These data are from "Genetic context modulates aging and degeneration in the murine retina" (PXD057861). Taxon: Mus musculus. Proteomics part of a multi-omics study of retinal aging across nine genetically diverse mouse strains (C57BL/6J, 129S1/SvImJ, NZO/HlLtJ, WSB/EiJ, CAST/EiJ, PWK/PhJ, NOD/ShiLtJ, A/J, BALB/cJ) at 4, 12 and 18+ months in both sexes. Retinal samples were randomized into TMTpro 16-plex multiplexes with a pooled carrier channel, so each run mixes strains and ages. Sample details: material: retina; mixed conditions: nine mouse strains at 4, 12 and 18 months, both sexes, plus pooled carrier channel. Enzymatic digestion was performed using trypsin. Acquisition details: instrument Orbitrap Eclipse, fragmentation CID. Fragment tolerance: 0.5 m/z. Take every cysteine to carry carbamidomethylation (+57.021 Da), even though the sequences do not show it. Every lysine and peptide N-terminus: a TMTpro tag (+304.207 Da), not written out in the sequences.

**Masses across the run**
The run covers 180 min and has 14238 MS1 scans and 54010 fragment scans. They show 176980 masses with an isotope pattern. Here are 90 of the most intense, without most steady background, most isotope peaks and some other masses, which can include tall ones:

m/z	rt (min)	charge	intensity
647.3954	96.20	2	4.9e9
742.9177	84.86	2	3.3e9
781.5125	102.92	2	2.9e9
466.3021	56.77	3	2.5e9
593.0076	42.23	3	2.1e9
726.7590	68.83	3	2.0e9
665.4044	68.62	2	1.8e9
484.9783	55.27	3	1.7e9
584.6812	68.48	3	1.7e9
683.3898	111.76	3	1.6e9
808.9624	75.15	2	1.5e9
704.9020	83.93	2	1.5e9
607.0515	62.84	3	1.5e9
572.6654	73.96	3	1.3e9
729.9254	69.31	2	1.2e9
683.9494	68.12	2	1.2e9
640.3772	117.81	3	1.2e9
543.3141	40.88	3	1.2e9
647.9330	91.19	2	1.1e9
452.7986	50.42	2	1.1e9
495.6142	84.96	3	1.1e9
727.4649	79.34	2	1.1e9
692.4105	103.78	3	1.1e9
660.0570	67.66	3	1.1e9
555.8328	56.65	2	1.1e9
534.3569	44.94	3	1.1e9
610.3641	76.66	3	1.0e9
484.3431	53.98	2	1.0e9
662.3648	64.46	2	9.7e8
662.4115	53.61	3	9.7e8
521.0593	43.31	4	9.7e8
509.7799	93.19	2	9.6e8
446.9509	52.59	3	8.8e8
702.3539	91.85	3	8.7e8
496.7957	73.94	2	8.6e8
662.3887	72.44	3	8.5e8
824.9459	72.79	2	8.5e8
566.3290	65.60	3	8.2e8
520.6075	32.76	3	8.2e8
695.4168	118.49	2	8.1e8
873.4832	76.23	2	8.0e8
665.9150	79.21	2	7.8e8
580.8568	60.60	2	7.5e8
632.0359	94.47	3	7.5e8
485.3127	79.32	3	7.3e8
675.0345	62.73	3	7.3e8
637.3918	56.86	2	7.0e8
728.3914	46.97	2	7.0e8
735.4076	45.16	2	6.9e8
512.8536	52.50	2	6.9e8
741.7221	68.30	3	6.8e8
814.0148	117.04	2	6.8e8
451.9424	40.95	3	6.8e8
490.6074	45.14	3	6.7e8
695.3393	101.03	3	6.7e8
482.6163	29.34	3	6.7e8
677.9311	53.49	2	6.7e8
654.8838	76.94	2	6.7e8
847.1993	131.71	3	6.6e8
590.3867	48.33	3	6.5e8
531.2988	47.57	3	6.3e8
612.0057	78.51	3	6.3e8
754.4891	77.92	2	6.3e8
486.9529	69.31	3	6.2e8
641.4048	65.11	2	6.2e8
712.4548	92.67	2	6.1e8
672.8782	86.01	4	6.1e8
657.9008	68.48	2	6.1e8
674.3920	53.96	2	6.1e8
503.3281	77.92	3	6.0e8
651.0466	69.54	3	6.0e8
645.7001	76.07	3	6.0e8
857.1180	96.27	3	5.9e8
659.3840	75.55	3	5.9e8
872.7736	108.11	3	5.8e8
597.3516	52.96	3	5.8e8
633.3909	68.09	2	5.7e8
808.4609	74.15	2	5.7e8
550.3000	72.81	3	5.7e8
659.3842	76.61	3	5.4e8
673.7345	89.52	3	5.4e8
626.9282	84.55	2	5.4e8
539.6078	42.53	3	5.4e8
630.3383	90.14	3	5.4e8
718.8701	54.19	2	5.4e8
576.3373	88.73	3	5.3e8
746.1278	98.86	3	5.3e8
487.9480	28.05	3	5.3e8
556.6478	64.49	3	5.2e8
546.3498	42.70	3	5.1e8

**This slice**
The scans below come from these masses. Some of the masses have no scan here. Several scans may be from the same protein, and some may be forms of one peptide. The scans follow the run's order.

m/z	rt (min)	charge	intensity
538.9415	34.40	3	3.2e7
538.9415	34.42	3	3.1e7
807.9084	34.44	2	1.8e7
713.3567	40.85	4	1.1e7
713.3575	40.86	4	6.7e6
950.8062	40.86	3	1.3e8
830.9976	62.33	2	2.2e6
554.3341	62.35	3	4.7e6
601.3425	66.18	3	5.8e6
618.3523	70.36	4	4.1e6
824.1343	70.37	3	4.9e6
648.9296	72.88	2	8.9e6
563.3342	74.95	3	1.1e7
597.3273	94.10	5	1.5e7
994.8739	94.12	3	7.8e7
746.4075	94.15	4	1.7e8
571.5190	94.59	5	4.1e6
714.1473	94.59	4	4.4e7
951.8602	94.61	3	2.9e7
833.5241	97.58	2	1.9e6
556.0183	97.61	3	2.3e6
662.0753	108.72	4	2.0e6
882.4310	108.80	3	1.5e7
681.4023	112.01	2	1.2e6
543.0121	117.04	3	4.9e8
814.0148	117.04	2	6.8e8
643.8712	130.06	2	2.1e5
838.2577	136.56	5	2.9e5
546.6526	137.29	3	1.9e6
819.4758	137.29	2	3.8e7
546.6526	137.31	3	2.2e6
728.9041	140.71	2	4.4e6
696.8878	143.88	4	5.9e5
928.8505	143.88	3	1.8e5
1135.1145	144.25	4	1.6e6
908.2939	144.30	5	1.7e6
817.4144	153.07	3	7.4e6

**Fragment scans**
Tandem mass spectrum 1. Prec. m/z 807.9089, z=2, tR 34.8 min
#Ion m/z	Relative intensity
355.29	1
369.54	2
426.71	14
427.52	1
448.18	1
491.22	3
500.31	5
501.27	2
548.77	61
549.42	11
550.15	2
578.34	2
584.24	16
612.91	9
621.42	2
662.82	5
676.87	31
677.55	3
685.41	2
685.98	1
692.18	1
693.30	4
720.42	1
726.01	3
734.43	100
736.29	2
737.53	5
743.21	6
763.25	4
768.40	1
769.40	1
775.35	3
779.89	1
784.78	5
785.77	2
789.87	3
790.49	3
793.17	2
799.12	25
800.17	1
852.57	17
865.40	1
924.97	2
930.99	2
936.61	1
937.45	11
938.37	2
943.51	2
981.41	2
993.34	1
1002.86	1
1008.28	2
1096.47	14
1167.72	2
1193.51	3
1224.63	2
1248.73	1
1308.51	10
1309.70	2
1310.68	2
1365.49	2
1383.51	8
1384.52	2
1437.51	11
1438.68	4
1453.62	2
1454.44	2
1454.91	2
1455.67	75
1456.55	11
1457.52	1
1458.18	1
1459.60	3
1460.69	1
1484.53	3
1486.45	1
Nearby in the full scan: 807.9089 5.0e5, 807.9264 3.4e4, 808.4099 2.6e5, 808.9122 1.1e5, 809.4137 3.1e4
Plausible peptides:
- KDEDAGQDE | high
Protein: S-arrestin (Sag, P20443)
Fragment matches: b8++ (734.43); b4++ (548.77); b7++ (676.87); precursor-H2O++ (799.12); b2 (852.57); b5++ (584.24); b4 (1096.47); b6++ (612.91); b1 (737.53); y7 (763.25); b5 (1167.72); b6 (1224.63)

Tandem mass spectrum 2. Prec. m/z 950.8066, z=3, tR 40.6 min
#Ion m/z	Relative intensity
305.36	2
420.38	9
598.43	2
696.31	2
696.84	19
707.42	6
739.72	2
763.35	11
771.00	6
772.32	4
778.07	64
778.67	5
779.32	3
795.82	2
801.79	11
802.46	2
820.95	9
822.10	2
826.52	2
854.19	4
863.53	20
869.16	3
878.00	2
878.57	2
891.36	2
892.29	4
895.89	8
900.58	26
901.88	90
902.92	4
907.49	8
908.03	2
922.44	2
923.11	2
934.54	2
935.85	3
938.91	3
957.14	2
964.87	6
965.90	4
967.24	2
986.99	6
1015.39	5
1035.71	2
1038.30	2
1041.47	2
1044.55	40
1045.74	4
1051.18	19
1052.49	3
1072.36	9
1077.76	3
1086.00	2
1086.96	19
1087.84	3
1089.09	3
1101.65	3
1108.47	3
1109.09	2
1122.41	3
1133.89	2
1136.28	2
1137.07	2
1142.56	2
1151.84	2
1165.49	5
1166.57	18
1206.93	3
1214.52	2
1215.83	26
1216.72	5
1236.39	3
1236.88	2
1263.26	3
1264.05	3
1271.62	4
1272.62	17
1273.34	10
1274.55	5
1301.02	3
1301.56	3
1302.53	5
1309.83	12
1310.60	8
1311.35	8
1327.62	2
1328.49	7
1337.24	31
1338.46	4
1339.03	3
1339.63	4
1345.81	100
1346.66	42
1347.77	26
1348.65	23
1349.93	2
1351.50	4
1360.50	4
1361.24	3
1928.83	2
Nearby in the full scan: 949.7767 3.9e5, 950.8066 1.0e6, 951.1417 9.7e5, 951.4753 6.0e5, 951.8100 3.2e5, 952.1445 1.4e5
Plausible peptides:
- DTGENTEGKKDEDAGQDE | high
Protein: S-arrestin (Sag, P20443)
Fragment matches: b17+++ (901.88); b11++ (1044.55); y11++ (900.58); y17++ (1215.83); b11+++ (696.84); b13++ (1166.57); b14+++ (801.79); y7 (763.35); y14++ (1072.36); b1 (420.38); b15+++ (820.95); b4 (707.42); b9++ (771.00); b10++ (986.99); y16++ (1165.49); b8 (1108.47); b12++ (1109.09); y15++ (1137.07); b6 (922.44); y12 (1928.83)

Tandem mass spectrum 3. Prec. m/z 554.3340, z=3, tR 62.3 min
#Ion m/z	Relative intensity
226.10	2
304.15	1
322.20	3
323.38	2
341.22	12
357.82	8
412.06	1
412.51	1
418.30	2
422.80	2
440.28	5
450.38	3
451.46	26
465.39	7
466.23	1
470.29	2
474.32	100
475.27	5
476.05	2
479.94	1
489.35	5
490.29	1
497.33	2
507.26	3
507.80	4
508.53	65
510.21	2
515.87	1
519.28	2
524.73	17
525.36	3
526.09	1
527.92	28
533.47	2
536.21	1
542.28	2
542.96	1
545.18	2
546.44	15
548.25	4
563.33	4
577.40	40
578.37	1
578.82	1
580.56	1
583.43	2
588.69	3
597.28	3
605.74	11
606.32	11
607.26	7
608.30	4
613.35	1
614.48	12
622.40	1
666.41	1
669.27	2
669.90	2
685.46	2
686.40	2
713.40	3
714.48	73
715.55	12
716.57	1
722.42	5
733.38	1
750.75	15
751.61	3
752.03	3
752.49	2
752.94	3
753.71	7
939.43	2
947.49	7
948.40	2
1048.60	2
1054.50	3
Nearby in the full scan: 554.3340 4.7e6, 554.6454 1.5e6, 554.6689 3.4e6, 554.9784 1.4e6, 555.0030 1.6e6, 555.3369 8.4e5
Plausible peptides:
- LQPAPQDVGK | high
Protein: S-arrestin (Sag, P20443)
Fragment matches: y6++ (474.32); b4 (714.48); y2 (508.53); b8++ (577.40); b7++ (527.92); y1 (451.46); b2 (546.44); b4 13C (715.55); b9++ (605.74); y6 (947.49); y4 (722.42); b7 (1054.50); b6++ (470.29); y6 13C (948.40)

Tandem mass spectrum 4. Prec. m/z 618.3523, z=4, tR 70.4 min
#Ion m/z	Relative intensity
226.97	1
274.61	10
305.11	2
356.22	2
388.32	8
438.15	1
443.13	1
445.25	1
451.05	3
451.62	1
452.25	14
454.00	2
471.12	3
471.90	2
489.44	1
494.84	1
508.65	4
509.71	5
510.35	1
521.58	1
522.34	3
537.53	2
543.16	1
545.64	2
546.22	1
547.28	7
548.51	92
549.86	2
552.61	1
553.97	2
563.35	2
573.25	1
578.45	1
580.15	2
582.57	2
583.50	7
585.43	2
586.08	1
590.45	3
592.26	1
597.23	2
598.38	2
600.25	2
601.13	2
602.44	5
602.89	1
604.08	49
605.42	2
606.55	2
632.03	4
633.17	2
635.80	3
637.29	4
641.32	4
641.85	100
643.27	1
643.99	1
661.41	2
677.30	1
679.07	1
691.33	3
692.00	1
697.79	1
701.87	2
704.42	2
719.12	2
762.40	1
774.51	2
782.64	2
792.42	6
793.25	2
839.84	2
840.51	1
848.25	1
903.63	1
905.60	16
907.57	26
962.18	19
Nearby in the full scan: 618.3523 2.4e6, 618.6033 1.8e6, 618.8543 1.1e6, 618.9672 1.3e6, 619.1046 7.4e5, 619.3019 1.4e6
Plausible peptides:
- ASDITDPEEDKIPK | high
Protein: S-arrestin (Sag, P20443)
Fragment matches: y2 (548.51); b6 (907.57); b12++ (962.18); b11++ (905.60); y2++ (274.61); b5 (792.42); b4 (691.33); b5 13C (793.25)

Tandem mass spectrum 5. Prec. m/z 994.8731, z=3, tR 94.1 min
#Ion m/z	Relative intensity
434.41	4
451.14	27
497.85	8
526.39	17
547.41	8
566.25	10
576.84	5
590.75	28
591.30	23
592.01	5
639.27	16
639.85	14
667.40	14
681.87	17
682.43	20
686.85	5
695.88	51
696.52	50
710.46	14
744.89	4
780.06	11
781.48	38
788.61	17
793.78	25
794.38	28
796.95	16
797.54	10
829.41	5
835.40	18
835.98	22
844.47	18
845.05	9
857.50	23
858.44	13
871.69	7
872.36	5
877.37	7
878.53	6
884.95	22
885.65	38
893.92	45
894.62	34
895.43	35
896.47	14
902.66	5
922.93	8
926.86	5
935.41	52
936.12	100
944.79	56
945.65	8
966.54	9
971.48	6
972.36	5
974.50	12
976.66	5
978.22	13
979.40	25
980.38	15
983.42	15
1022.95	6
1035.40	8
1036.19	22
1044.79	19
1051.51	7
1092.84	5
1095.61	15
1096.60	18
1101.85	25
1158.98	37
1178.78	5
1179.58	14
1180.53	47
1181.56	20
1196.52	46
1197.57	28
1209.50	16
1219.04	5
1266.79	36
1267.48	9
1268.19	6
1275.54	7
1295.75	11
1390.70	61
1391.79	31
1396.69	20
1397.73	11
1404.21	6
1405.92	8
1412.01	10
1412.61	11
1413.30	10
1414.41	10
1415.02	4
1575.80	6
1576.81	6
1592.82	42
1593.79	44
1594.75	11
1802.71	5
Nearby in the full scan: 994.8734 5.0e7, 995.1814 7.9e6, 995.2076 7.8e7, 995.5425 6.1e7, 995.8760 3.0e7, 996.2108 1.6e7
Plausible peptides:
- EIYFHGEPIPVTVTVTNNTDK | high
Protein: S-arrestin (Sag, P20443)
Fragment matches: b9 (1390.70); b14++ (944.79); b14-H2O++ (935.41); b9++ (695.88); b7 (1180.53); y8 (1196.52); b13++ (893.92); y12 13C (1593.79); y12 (1592.82); y4 (781.48); b18++ (1158.98); b20++ (1266.79); y5 (895.43); b9 13C (1391.79); b11++ (794.38); b7++ (590.75); y8 13C (1197.57); y1 (451.14); b17++ (1101.85); b4 (857.50); b13-H2O++ (884.95); a3 (682.43); b7 13C (1181.56); y10 (1396.69); b16++ (1044.79); b12-H2O++ (835.40); b12++ or y13-H2O++ (844.47); b6++ (526.39); y12++ (796.95); b8++ (639.27); b19++ or y19-H2O++ (1209.50); y7 (1095.61); y5 13C (896.47); b3 (710.46); y8-NH3 (1179.58); y3 (667.40); b4 13C (858.44); y9 (1295.75); y10 13C (1397.73); y2 (566.25); y15++ (966.54); b5++ (497.85); b2 (547.41); y5-H2O (877.37); b6 (1051.51); y12-NH3 (1575.80); y12-NH3 13C (1576.81); y19++ (1219.04); a4 (829.41); b10++ (744.89)

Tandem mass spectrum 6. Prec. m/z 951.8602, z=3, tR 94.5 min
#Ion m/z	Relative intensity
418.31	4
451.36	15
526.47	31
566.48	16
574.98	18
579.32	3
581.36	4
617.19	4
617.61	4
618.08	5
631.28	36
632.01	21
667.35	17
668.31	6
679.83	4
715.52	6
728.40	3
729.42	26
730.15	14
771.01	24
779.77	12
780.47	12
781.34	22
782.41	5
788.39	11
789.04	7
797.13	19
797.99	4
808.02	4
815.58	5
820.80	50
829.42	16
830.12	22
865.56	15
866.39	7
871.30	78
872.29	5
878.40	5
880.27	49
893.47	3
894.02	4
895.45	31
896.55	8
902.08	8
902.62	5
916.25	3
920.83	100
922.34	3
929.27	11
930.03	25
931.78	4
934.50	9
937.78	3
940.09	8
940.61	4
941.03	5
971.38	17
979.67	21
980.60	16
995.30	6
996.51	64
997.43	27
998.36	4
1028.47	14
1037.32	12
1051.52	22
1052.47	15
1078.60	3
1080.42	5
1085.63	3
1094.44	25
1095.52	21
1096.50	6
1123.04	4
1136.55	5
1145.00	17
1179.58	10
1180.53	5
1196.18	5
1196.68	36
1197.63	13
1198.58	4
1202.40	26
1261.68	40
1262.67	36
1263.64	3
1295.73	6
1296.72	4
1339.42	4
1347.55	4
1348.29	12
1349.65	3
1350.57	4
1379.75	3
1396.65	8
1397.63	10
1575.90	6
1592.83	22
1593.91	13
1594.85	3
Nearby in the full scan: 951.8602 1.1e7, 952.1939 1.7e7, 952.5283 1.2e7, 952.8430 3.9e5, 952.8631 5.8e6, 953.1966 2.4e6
Compared with scan 5, the neutral mass is about 129.04 Da lighter. Recurring here: scan 5's y4, y5, y7, y8, y9, y10, y12 and y12++. Moved by the same mass: that scan's b2 to 418.31 (b1 here), b3 to 581.36 (b2 here), b4 to 728.40 (b3 here), b6 to 922.34 (b5 here), b7 to 1051.52 (b6 here).
Plausible peptides:
- IYFHGEPIPVTVTVTNNTDK | high
Protein: S-arrestin (Sag, P20443)
Fragment matches: y6 (996.51); b13++ (880.27); b8 (1261.68); y8 (1196.68); b8++ (631.28); b8 13C (1262.67); b6++ (526.47); y5 (895.45); y6 13C (997.43); b19++ (1202.40); b10++ (729.42); b17++ (1094.44); b11-H2O++ (771.01); b6 (1051.52); y12 (1592.83); y4 (781.34); y7 (1095.52); y12++ (797.13); b7++ (574.98); y3 (667.35); b18++ (1145.00); b12++ (829.42); b6 13C (1052.47); b4 (865.56); y1 (451.36); y12 13C (1593.91); y8 13C (1197.63); b16++ (1037.32); b11++ (779.77); y8-NH3 (1179.58); y14++ (902.08); y5 13C (896.55); y10 (1396.65); b4 13C (866.39); y3 13C (668.31); y7 13C (1096.50); y9 (1295.73); y4 13C (782.41); y5-NH3 (878.40); y8-NH3 13C (1180.53); b9++ (679.83); y9 13C (1296.72); b1 (418.31); b2 (581.36); y7-NH3 (1078.60); b5 (922.34); b3 (728.40); y10-NH3 (1379.75)

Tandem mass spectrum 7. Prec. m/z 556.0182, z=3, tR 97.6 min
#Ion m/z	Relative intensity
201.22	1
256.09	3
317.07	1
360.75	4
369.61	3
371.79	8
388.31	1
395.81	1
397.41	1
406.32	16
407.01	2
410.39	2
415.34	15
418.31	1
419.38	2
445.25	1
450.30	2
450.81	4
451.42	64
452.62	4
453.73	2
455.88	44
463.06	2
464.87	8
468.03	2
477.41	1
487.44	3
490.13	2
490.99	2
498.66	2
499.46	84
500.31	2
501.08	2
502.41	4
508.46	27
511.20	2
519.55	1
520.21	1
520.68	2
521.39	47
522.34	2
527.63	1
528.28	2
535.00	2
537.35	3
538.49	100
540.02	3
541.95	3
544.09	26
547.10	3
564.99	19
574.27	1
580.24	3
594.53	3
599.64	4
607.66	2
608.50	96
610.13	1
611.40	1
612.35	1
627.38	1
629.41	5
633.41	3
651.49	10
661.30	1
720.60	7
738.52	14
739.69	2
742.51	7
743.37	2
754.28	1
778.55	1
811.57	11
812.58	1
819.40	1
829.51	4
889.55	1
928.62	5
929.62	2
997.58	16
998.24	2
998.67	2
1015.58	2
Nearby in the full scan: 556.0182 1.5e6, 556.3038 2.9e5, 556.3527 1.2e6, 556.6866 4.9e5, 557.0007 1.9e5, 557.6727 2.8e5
Plausible peptides:
- PLNLSVSLSK | high
Protein: S-arrestin (Sag, P20443)
Fragment matches: y2 (538.49); b9++ (608.50); b7-H2O++ (499.46); y1 (451.42); y2-NH3 (521.39); b6-H2O++ (455.88); b7++ (508.46); b8++ (564.99); b5-H2O++ (406.32); b7-H2O (997.58); b5++ (415.34); y4 (738.52); b5-H2O (811.57); y3 (651.49); b4++ (371.79); b6++ (464.87); b4 (742.51); b6 (928.62); b3 (629.41); b5 (829.51); y1 13C (452.62); a2 (487.44); y5-H2O++ (410.39); y4 13C (739.69); b4 13C (743.37); y2-NH3 13C (522.34); b6 13C (929.62); b5-H2O 13C (812.58)

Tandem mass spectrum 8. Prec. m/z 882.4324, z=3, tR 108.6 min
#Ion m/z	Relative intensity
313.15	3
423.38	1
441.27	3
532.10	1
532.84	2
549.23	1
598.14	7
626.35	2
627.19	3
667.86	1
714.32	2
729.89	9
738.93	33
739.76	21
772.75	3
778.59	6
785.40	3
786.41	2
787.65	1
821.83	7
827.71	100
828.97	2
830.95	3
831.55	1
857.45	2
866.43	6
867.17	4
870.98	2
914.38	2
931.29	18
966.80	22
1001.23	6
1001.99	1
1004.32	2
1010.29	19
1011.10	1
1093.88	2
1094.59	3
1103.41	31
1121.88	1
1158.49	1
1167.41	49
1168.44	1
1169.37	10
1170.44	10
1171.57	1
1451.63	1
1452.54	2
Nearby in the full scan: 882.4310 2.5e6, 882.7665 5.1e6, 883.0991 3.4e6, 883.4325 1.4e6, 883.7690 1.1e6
Plausible peptides:
- VQHAPPEMGPQPSAEASWQFF | high
Protein: S-arrestin (Sag, P20443)
Fragment matches: b19++ (1167.41); b11++ (738.93); b18++ (1103.41); b16++ (966.80); b17++ (1010.29); b15++ (931.29); y10 (1169.37); y10 13C (1170.44); b11-H2O++ (729.89); b8++ (598.14); b13-H2O++ (821.83); b12-H2O++ (778.59); b14++ (866.43); b17-H2O++ (1001.23); y2 (313.15); y4 (627.19); y6 (785.40); y3 (441.27); b13++ (830.95); b14-H2O++ (857.45); y5 (714.32); y6 13C (786.41); y13 (1451.63)

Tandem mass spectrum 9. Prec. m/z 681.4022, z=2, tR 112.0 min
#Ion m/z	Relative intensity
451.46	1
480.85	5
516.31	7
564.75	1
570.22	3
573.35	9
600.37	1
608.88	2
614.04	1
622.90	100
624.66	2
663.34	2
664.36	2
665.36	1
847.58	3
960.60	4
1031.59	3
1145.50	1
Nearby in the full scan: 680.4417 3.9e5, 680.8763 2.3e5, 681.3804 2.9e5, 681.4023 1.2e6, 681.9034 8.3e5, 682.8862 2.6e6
Plausible peptides:
- VSVEQIANVV | fairly high
Protein: S-arrestin (Sag, P20443)
Fragment matches: b3-NH3 (573.35); b6 (960.60); b5 (847.58); b7 (1031.59)

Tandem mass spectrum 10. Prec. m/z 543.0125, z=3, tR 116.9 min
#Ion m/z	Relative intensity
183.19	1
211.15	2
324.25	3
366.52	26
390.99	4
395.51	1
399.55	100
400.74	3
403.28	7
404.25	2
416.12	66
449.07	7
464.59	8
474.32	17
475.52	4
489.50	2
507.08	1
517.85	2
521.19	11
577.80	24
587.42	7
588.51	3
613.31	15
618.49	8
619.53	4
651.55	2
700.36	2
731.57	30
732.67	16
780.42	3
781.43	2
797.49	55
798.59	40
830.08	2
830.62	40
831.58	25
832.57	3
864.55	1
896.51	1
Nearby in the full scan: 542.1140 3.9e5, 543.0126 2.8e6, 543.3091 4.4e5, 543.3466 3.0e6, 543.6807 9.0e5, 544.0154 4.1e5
Plausible peptides:
- TLVLVPLLANNR | high
Protein: S-arrestin (Sag, P20443)
Fragment matches: y7++ (399.55); b5++ (416.12); y7 (797.49); b5 (830.62); b4 (731.57); b4++ (366.52); b5 13C (831.58); b8++ (577.80); y4 (474.32); b4 13C (732.67); b9++ (613.31); b7++ (521.19); b3 (618.49); b6++ (464.59); y3 (403.28); y8++ (449.07); y5 (587.42); b3 13C (619.53); y5 13C (588.51); y3 13C (404.25); y8 (896.51)

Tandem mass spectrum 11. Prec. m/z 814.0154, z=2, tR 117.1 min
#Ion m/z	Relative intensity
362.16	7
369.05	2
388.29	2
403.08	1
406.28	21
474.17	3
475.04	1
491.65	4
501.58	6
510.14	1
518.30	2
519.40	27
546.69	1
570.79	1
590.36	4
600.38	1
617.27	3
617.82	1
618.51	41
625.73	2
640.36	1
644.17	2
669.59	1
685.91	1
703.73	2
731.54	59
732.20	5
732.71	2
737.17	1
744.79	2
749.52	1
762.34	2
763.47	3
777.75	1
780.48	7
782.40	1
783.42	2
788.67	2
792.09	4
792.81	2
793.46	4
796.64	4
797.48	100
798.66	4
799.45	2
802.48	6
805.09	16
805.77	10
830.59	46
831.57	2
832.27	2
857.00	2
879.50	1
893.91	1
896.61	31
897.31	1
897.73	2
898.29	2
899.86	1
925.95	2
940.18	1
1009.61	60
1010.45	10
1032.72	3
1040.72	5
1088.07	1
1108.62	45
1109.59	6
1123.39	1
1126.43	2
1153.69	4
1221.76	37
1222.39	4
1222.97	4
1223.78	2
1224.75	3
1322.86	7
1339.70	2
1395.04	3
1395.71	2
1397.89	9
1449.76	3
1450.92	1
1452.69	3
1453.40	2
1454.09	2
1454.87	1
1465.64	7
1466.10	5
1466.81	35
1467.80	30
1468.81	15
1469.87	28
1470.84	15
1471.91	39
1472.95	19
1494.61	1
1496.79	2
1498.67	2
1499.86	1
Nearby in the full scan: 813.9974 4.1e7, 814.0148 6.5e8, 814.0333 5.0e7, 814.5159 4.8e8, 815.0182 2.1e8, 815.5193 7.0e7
The same neutral mass as scan 10, in a different charge state and at about the same time. Recurring here: scan 10's b3, b4, b5, y4, y7 and y8.
Plausible peptides:
- TLVLVPLLANNR | high
Protein: S-arrestin (Sag, P20443)
Fragment matches: y7 (797.48); y9 (1009.61); b4 (731.54); b5 (830.59); y10 (1108.62); b3 (618.51); y11 (1221.76); y8 (896.61); b2 (519.40); b1 (406.28); precursor-H2O++ (805.09); precursor-NH3++ (805.77); y9 13C (1010.45); y7-NH3 (780.48); y10 13C (1109.59); b7 (1040.72); b8 (1153.69); a3 (590.36); y7 13C (798.66); y4 (474.17); b9 (1224.75); b5 13C (831.57); y4 13C (475.04)

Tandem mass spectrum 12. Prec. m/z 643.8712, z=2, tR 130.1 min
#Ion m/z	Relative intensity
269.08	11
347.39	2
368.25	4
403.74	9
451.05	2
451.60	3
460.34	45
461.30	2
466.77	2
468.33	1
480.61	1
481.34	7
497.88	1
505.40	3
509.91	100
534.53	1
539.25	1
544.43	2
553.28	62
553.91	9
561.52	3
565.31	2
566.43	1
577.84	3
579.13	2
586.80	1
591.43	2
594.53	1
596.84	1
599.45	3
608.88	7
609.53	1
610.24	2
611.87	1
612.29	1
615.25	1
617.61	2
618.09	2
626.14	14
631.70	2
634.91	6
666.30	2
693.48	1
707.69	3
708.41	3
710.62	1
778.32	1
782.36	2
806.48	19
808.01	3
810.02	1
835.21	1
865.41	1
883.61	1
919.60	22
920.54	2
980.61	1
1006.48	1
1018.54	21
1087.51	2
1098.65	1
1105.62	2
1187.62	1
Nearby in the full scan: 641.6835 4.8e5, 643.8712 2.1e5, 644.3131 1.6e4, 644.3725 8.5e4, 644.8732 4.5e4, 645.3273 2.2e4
Plausible peptides:
- TVMGILVSY | high
Protein: S-arrestin (Sag, P20443)
Fragment matches: b6 (919.60); b7 (1018.54); b5 (806.48); y2 (269.08); y4 (481.34); precursor-H2O++ (634.91); y3 (368.25); b2 (505.40); b8 (1105.62); b6 13C (920.54)

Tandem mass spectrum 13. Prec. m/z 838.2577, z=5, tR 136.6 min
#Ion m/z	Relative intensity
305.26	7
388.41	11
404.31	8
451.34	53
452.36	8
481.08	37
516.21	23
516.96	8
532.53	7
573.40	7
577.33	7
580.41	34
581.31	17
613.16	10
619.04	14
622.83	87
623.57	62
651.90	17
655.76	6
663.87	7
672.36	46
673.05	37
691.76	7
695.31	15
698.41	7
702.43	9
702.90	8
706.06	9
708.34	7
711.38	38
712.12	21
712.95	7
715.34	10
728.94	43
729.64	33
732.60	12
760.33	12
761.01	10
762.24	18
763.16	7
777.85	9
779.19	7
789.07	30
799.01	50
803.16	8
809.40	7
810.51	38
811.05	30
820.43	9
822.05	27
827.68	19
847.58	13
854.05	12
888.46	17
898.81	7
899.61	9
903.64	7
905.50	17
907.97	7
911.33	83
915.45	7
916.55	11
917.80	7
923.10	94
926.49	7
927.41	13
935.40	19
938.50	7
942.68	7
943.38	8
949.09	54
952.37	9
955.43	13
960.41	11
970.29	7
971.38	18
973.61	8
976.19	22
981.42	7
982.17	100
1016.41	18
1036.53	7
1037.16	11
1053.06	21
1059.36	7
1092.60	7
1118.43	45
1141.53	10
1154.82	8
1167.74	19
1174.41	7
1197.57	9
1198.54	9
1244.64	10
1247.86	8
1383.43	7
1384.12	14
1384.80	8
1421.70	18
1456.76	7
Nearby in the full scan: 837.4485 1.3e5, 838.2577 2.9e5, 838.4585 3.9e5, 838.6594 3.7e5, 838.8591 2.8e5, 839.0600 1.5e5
Plausible peptides:
- VSVEQIANVVLYSSDYYVKPVASEETQEK | high
Protein: S-arrestin (Sag, P20443)
Fragment matches: y20+++ (982.17); y18+++ (911.33); y19+++ (949.09); y1 (451.34); y15+++ (799.01); b17++ (1118.43); y10++ (711.38); y2 (580.41); y22+++ (1053.06); b18++ (1167.74); y10 (1421.70); b14-H2O++ (888.46); y2 13C (581.31); b19++ (1384.12); b5 (847.58); b6 (960.41); b9 (1244.64); y15++ (1197.57); b1 (404.31); y1 13C (452.36); y3 (708.34); b11 (1456.76); b16++ (1036.53); y4 (809.40); y5 (938.50)

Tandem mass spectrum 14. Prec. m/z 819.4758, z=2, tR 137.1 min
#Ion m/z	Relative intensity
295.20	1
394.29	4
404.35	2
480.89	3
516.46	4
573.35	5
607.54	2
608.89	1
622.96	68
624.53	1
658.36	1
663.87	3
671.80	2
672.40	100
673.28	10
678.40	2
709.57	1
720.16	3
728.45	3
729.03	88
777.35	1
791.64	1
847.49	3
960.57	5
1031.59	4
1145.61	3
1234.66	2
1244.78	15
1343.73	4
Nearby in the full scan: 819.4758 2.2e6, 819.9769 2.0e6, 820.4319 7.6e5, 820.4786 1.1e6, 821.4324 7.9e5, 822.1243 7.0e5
Against scan 13, the neutral mass is about 2549.32 Da lighter. The peaks in common include scan 13's b5, b6 and b9.
Plausible peptides:
- VSVEQIANVVLY | fairly high
Protein: S-arrestin (Sag, P20443)
Fragment matches: b9 (1244.78); b3-NH3 (573.35); b6 (960.57); y3 (394.29); b10 (1343.73); b8 (1145.61); b5 (847.49); y2 (295.20)

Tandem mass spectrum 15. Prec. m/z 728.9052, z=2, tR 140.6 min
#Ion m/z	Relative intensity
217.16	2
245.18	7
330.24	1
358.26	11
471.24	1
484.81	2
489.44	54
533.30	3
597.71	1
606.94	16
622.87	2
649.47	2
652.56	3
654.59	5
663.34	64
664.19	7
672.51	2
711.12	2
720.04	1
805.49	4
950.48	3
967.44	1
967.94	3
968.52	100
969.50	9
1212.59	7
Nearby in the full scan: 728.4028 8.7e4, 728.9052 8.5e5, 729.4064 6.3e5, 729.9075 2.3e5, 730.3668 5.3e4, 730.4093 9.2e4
Plausible peptides:
- LGDNTYPFLL | fairly high
Protein: S-arrestin (Sag, P20443)
Fragment matches: b6 (968.52); y4 (489.44); b6 13C (969.50); b8 (1212.59); y2 (245.18); b5 (805.49); y5 (652.56); b6-H2O (950.48)

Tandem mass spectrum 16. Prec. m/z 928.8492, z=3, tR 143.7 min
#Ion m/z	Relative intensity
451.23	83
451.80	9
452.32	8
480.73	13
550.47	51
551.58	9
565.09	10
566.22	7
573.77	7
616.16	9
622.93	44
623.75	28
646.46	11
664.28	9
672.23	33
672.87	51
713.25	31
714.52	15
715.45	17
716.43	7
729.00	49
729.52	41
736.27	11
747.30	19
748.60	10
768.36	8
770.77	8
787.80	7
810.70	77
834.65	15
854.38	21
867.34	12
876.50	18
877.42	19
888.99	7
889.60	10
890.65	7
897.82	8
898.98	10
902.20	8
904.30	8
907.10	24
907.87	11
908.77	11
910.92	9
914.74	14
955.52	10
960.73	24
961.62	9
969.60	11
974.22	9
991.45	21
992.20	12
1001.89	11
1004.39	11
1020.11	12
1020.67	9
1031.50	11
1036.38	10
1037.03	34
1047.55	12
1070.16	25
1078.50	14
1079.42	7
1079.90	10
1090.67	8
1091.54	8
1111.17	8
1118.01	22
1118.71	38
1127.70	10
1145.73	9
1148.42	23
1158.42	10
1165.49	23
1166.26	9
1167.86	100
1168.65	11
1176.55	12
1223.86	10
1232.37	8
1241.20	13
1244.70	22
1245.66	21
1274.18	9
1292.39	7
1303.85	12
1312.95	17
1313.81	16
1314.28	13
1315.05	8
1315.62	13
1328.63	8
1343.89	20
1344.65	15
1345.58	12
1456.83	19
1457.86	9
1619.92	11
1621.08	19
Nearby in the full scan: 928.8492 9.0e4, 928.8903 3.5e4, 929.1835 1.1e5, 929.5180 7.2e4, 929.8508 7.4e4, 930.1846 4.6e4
Compared with scan 14, this peptide measures about 1146.59 Da heavier. The peaks in common include that scan's b8, b9 and b10.
Plausible peptides:
- VSVEQIANVVLYSSDYYVK | high
Protein: S-arrestin (Sag, P20443)
Fragment matches: b18++ (1167.86); y1 (451.23); b12++ (810.70); y2 (550.47); b10++ (672.87); b11++ (729.00); b9++ (622.93); b16++ (1037.03); y3 (713.25); b6 or y14-H2O++ (960.73); y7 (1165.49); b9 (1244.70); b17++ (1118.01); b9 13C (1245.66); y5 (991.45); b10 (1343.89); b11 (1456.83); y12++ (877.42); y4 (876.50); y6 (1078.50); y14++ (969.60); b7 (1031.50); b12 (1619.92); b8-H2O (1127.70); b8 (1145.73); b11 13C (1457.86); y2 13C (551.58); y8 (1328.63); y10++ (770.77); b14++ (897.82); y6 13C (1079.42)

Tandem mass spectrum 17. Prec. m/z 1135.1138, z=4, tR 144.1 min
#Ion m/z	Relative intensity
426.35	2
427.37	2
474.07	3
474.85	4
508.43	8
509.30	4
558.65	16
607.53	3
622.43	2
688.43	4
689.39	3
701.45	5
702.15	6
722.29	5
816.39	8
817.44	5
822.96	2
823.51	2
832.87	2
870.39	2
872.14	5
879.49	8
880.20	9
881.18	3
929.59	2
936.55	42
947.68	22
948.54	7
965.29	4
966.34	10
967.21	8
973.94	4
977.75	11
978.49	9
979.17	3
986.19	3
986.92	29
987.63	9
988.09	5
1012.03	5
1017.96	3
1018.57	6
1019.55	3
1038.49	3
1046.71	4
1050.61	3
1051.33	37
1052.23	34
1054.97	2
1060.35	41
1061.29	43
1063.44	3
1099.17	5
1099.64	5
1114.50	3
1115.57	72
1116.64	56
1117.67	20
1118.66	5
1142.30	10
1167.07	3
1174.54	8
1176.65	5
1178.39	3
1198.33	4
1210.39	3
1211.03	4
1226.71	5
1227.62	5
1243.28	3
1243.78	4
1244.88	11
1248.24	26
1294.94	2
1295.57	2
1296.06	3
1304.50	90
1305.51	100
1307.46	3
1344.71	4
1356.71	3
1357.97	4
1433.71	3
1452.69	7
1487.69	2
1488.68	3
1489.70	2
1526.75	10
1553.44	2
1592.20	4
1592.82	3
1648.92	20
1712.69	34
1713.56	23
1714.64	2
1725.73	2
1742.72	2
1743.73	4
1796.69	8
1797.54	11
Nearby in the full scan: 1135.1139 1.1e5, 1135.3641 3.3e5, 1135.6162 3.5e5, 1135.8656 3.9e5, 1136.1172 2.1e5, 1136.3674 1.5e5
Against scan 3, the neutral mass is about 2876.45 Da heavier. The peaks in common include that scan's y2, y4 and y6.
Plausible peptides:
- KLGDNTYPFLLTFPDYLPCSVMLQPAPQDVGK | fairly high
Protein: S-arrestin (Sag, P20443)
Fragment matches: b17++ (1304.50); y8 (1115.57); y8 13C (1116.64); b13++ (1060.35); b12++ (986.92); y6 (947.68); y8++ (558.65); b12-H2O++ (977.75); y15++ (966.34); y2 (508.43); y6 13C (948.54); y7 (1018.57); y9-NH3 (1226.71); y4 (722.29); y9-NH3 13C (1227.62); y9 (1243.78); y7 13C (1019.55); y10 (1356.71); y3 (607.53); y11 13C (1488.68); y11 (1487.69); y6-H2O (929.59)

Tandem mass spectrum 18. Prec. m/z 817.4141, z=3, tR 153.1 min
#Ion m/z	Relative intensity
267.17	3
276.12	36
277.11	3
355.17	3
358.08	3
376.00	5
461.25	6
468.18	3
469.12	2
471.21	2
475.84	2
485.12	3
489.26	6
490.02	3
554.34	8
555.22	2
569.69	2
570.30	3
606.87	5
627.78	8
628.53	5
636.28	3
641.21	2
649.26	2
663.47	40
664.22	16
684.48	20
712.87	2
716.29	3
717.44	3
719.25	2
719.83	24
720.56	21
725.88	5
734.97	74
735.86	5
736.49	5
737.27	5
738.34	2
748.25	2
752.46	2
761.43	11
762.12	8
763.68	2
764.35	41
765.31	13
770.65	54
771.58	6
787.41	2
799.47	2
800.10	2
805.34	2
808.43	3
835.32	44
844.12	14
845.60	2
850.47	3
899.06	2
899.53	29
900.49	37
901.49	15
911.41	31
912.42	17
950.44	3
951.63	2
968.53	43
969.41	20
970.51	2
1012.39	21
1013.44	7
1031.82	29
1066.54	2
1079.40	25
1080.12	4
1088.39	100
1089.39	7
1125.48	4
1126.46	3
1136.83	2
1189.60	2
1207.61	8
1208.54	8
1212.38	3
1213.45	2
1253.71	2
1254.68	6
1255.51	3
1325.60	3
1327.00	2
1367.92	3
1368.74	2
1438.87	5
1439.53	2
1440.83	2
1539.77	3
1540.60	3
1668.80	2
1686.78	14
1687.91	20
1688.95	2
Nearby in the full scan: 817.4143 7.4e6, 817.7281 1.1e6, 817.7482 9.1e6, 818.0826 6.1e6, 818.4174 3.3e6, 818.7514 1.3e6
Plausible peptides:
- LGDNTYPFLLTFPDYLPC | fairly high
Protein: S-arrestin (Sag, P20443)
Fragment matches: b16++ (1088.39); b11++ (770.65); b6 (968.53); y6 (764.35); b9++ (663.47); y2 (276.12); y7 (911.41); b15++ (1031.82); b16-H2O++ (1079.40); b10++ (719.83); y8 (1012.39); b6 13C (969.41); y11-H2O++ (684.48); y7 13C (912.42); b12 (1686.78); b12++ (844.12); y6 13C (765.31); b11-H2O++ (761.43); y8 13C (1013.44); b10 (1438.87); y9 (1125.48); b9 (1325.60); b11 13C (1540.60); y9 13C (1126.46); b11 (1539.77); b5 (805.34)

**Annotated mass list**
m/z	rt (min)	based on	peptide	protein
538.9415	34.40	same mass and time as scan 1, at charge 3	KDEDAGQDE	Sag
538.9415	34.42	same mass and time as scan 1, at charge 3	KDEDAGQDE	Sag
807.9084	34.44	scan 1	KDEDAGQDE	Sag
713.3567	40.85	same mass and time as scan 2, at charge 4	DTGENTEGKKDEDAGQDE	Sag
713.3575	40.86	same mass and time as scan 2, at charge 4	DTGENTEGKKDEDAGQDE	Sag
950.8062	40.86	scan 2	DTGENTEGKKDEDAGQDE	Sag
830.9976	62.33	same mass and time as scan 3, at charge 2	LQPAPQDVGK	Sag
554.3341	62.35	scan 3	LQPAPQDVGK	Sag
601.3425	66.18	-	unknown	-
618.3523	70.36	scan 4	ASDITDPEEDKIPK	Sag
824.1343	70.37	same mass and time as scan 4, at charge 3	ASDITDPEEDKIPK	Sag
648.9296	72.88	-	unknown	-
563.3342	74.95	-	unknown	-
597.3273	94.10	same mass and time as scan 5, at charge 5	EIYFHGEPIPVTVTVTNNTDK	Sag
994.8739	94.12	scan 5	EIYFHGEPIPVTVTVTNNTDK	Sag
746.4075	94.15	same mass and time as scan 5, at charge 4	EIYFHGEPIPVTVTVTNNTDK	Sag
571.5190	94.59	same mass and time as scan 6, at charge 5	IYFHGEPIPVTVTVTNNTDK	Sag
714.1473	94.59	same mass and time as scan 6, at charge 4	IYFHGEPIPVTVTVTNNTDK	Sag
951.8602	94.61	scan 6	IYFHGEPIPVTVTVTNNTDK	Sag
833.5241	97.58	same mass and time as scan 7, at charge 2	PLNLSVSLSK	Sag
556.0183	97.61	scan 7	PLNLSVSLSK	Sag
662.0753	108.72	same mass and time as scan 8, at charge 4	VQHAPPEMGPQPSAEASWQFF	Sag
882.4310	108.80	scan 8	VQHAPPEMGPQPSAEASWQFF	Sag
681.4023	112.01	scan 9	VSVEQIANVV	Sag
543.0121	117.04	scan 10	TLVLVPLLANNR	Sag
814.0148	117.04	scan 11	TLVLVPLLANNR	Sag
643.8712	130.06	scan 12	TVMGILVSY	Sag
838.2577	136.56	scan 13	VSVEQIANVVLYSSDYYVKPVASEETQEK	Sag
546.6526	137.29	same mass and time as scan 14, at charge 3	VSVEQIANVVLY	Sag
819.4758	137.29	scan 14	VSVEQIANVVLY	Sag
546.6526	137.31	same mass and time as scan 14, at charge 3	VSVEQIANVVLY	Sag
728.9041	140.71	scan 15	LGDNTYPFLL	Sag
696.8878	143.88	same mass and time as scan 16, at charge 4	VSVEQIANVVLYSSDYYVK	Sag
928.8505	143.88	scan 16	VSVEQIANVVLYSSDYYVK	Sag
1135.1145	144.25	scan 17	KLGDNTYPFLLTFPDYLPCSVMLQPAPQDVGK	Sag
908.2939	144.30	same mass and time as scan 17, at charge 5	KLGDNTYPFLLTFPDYLPCSVMLQPAPQDVGK	Sag
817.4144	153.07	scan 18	LGDNTYPFLLTFPDYLPC	Sag

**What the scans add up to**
- Scans 1, 2, 3, 4, 5, 6, 7, 8, 9, 10, 11, 12, 13, 14, 15, 16, 17 and 18: 17 peptides of S-arrestin (Sag, P20443). These scans cover residues 111-142, 154-167, 178-198, 203-233, 240-268, 278-289, 320-328 and 386-403 of its 403 residues.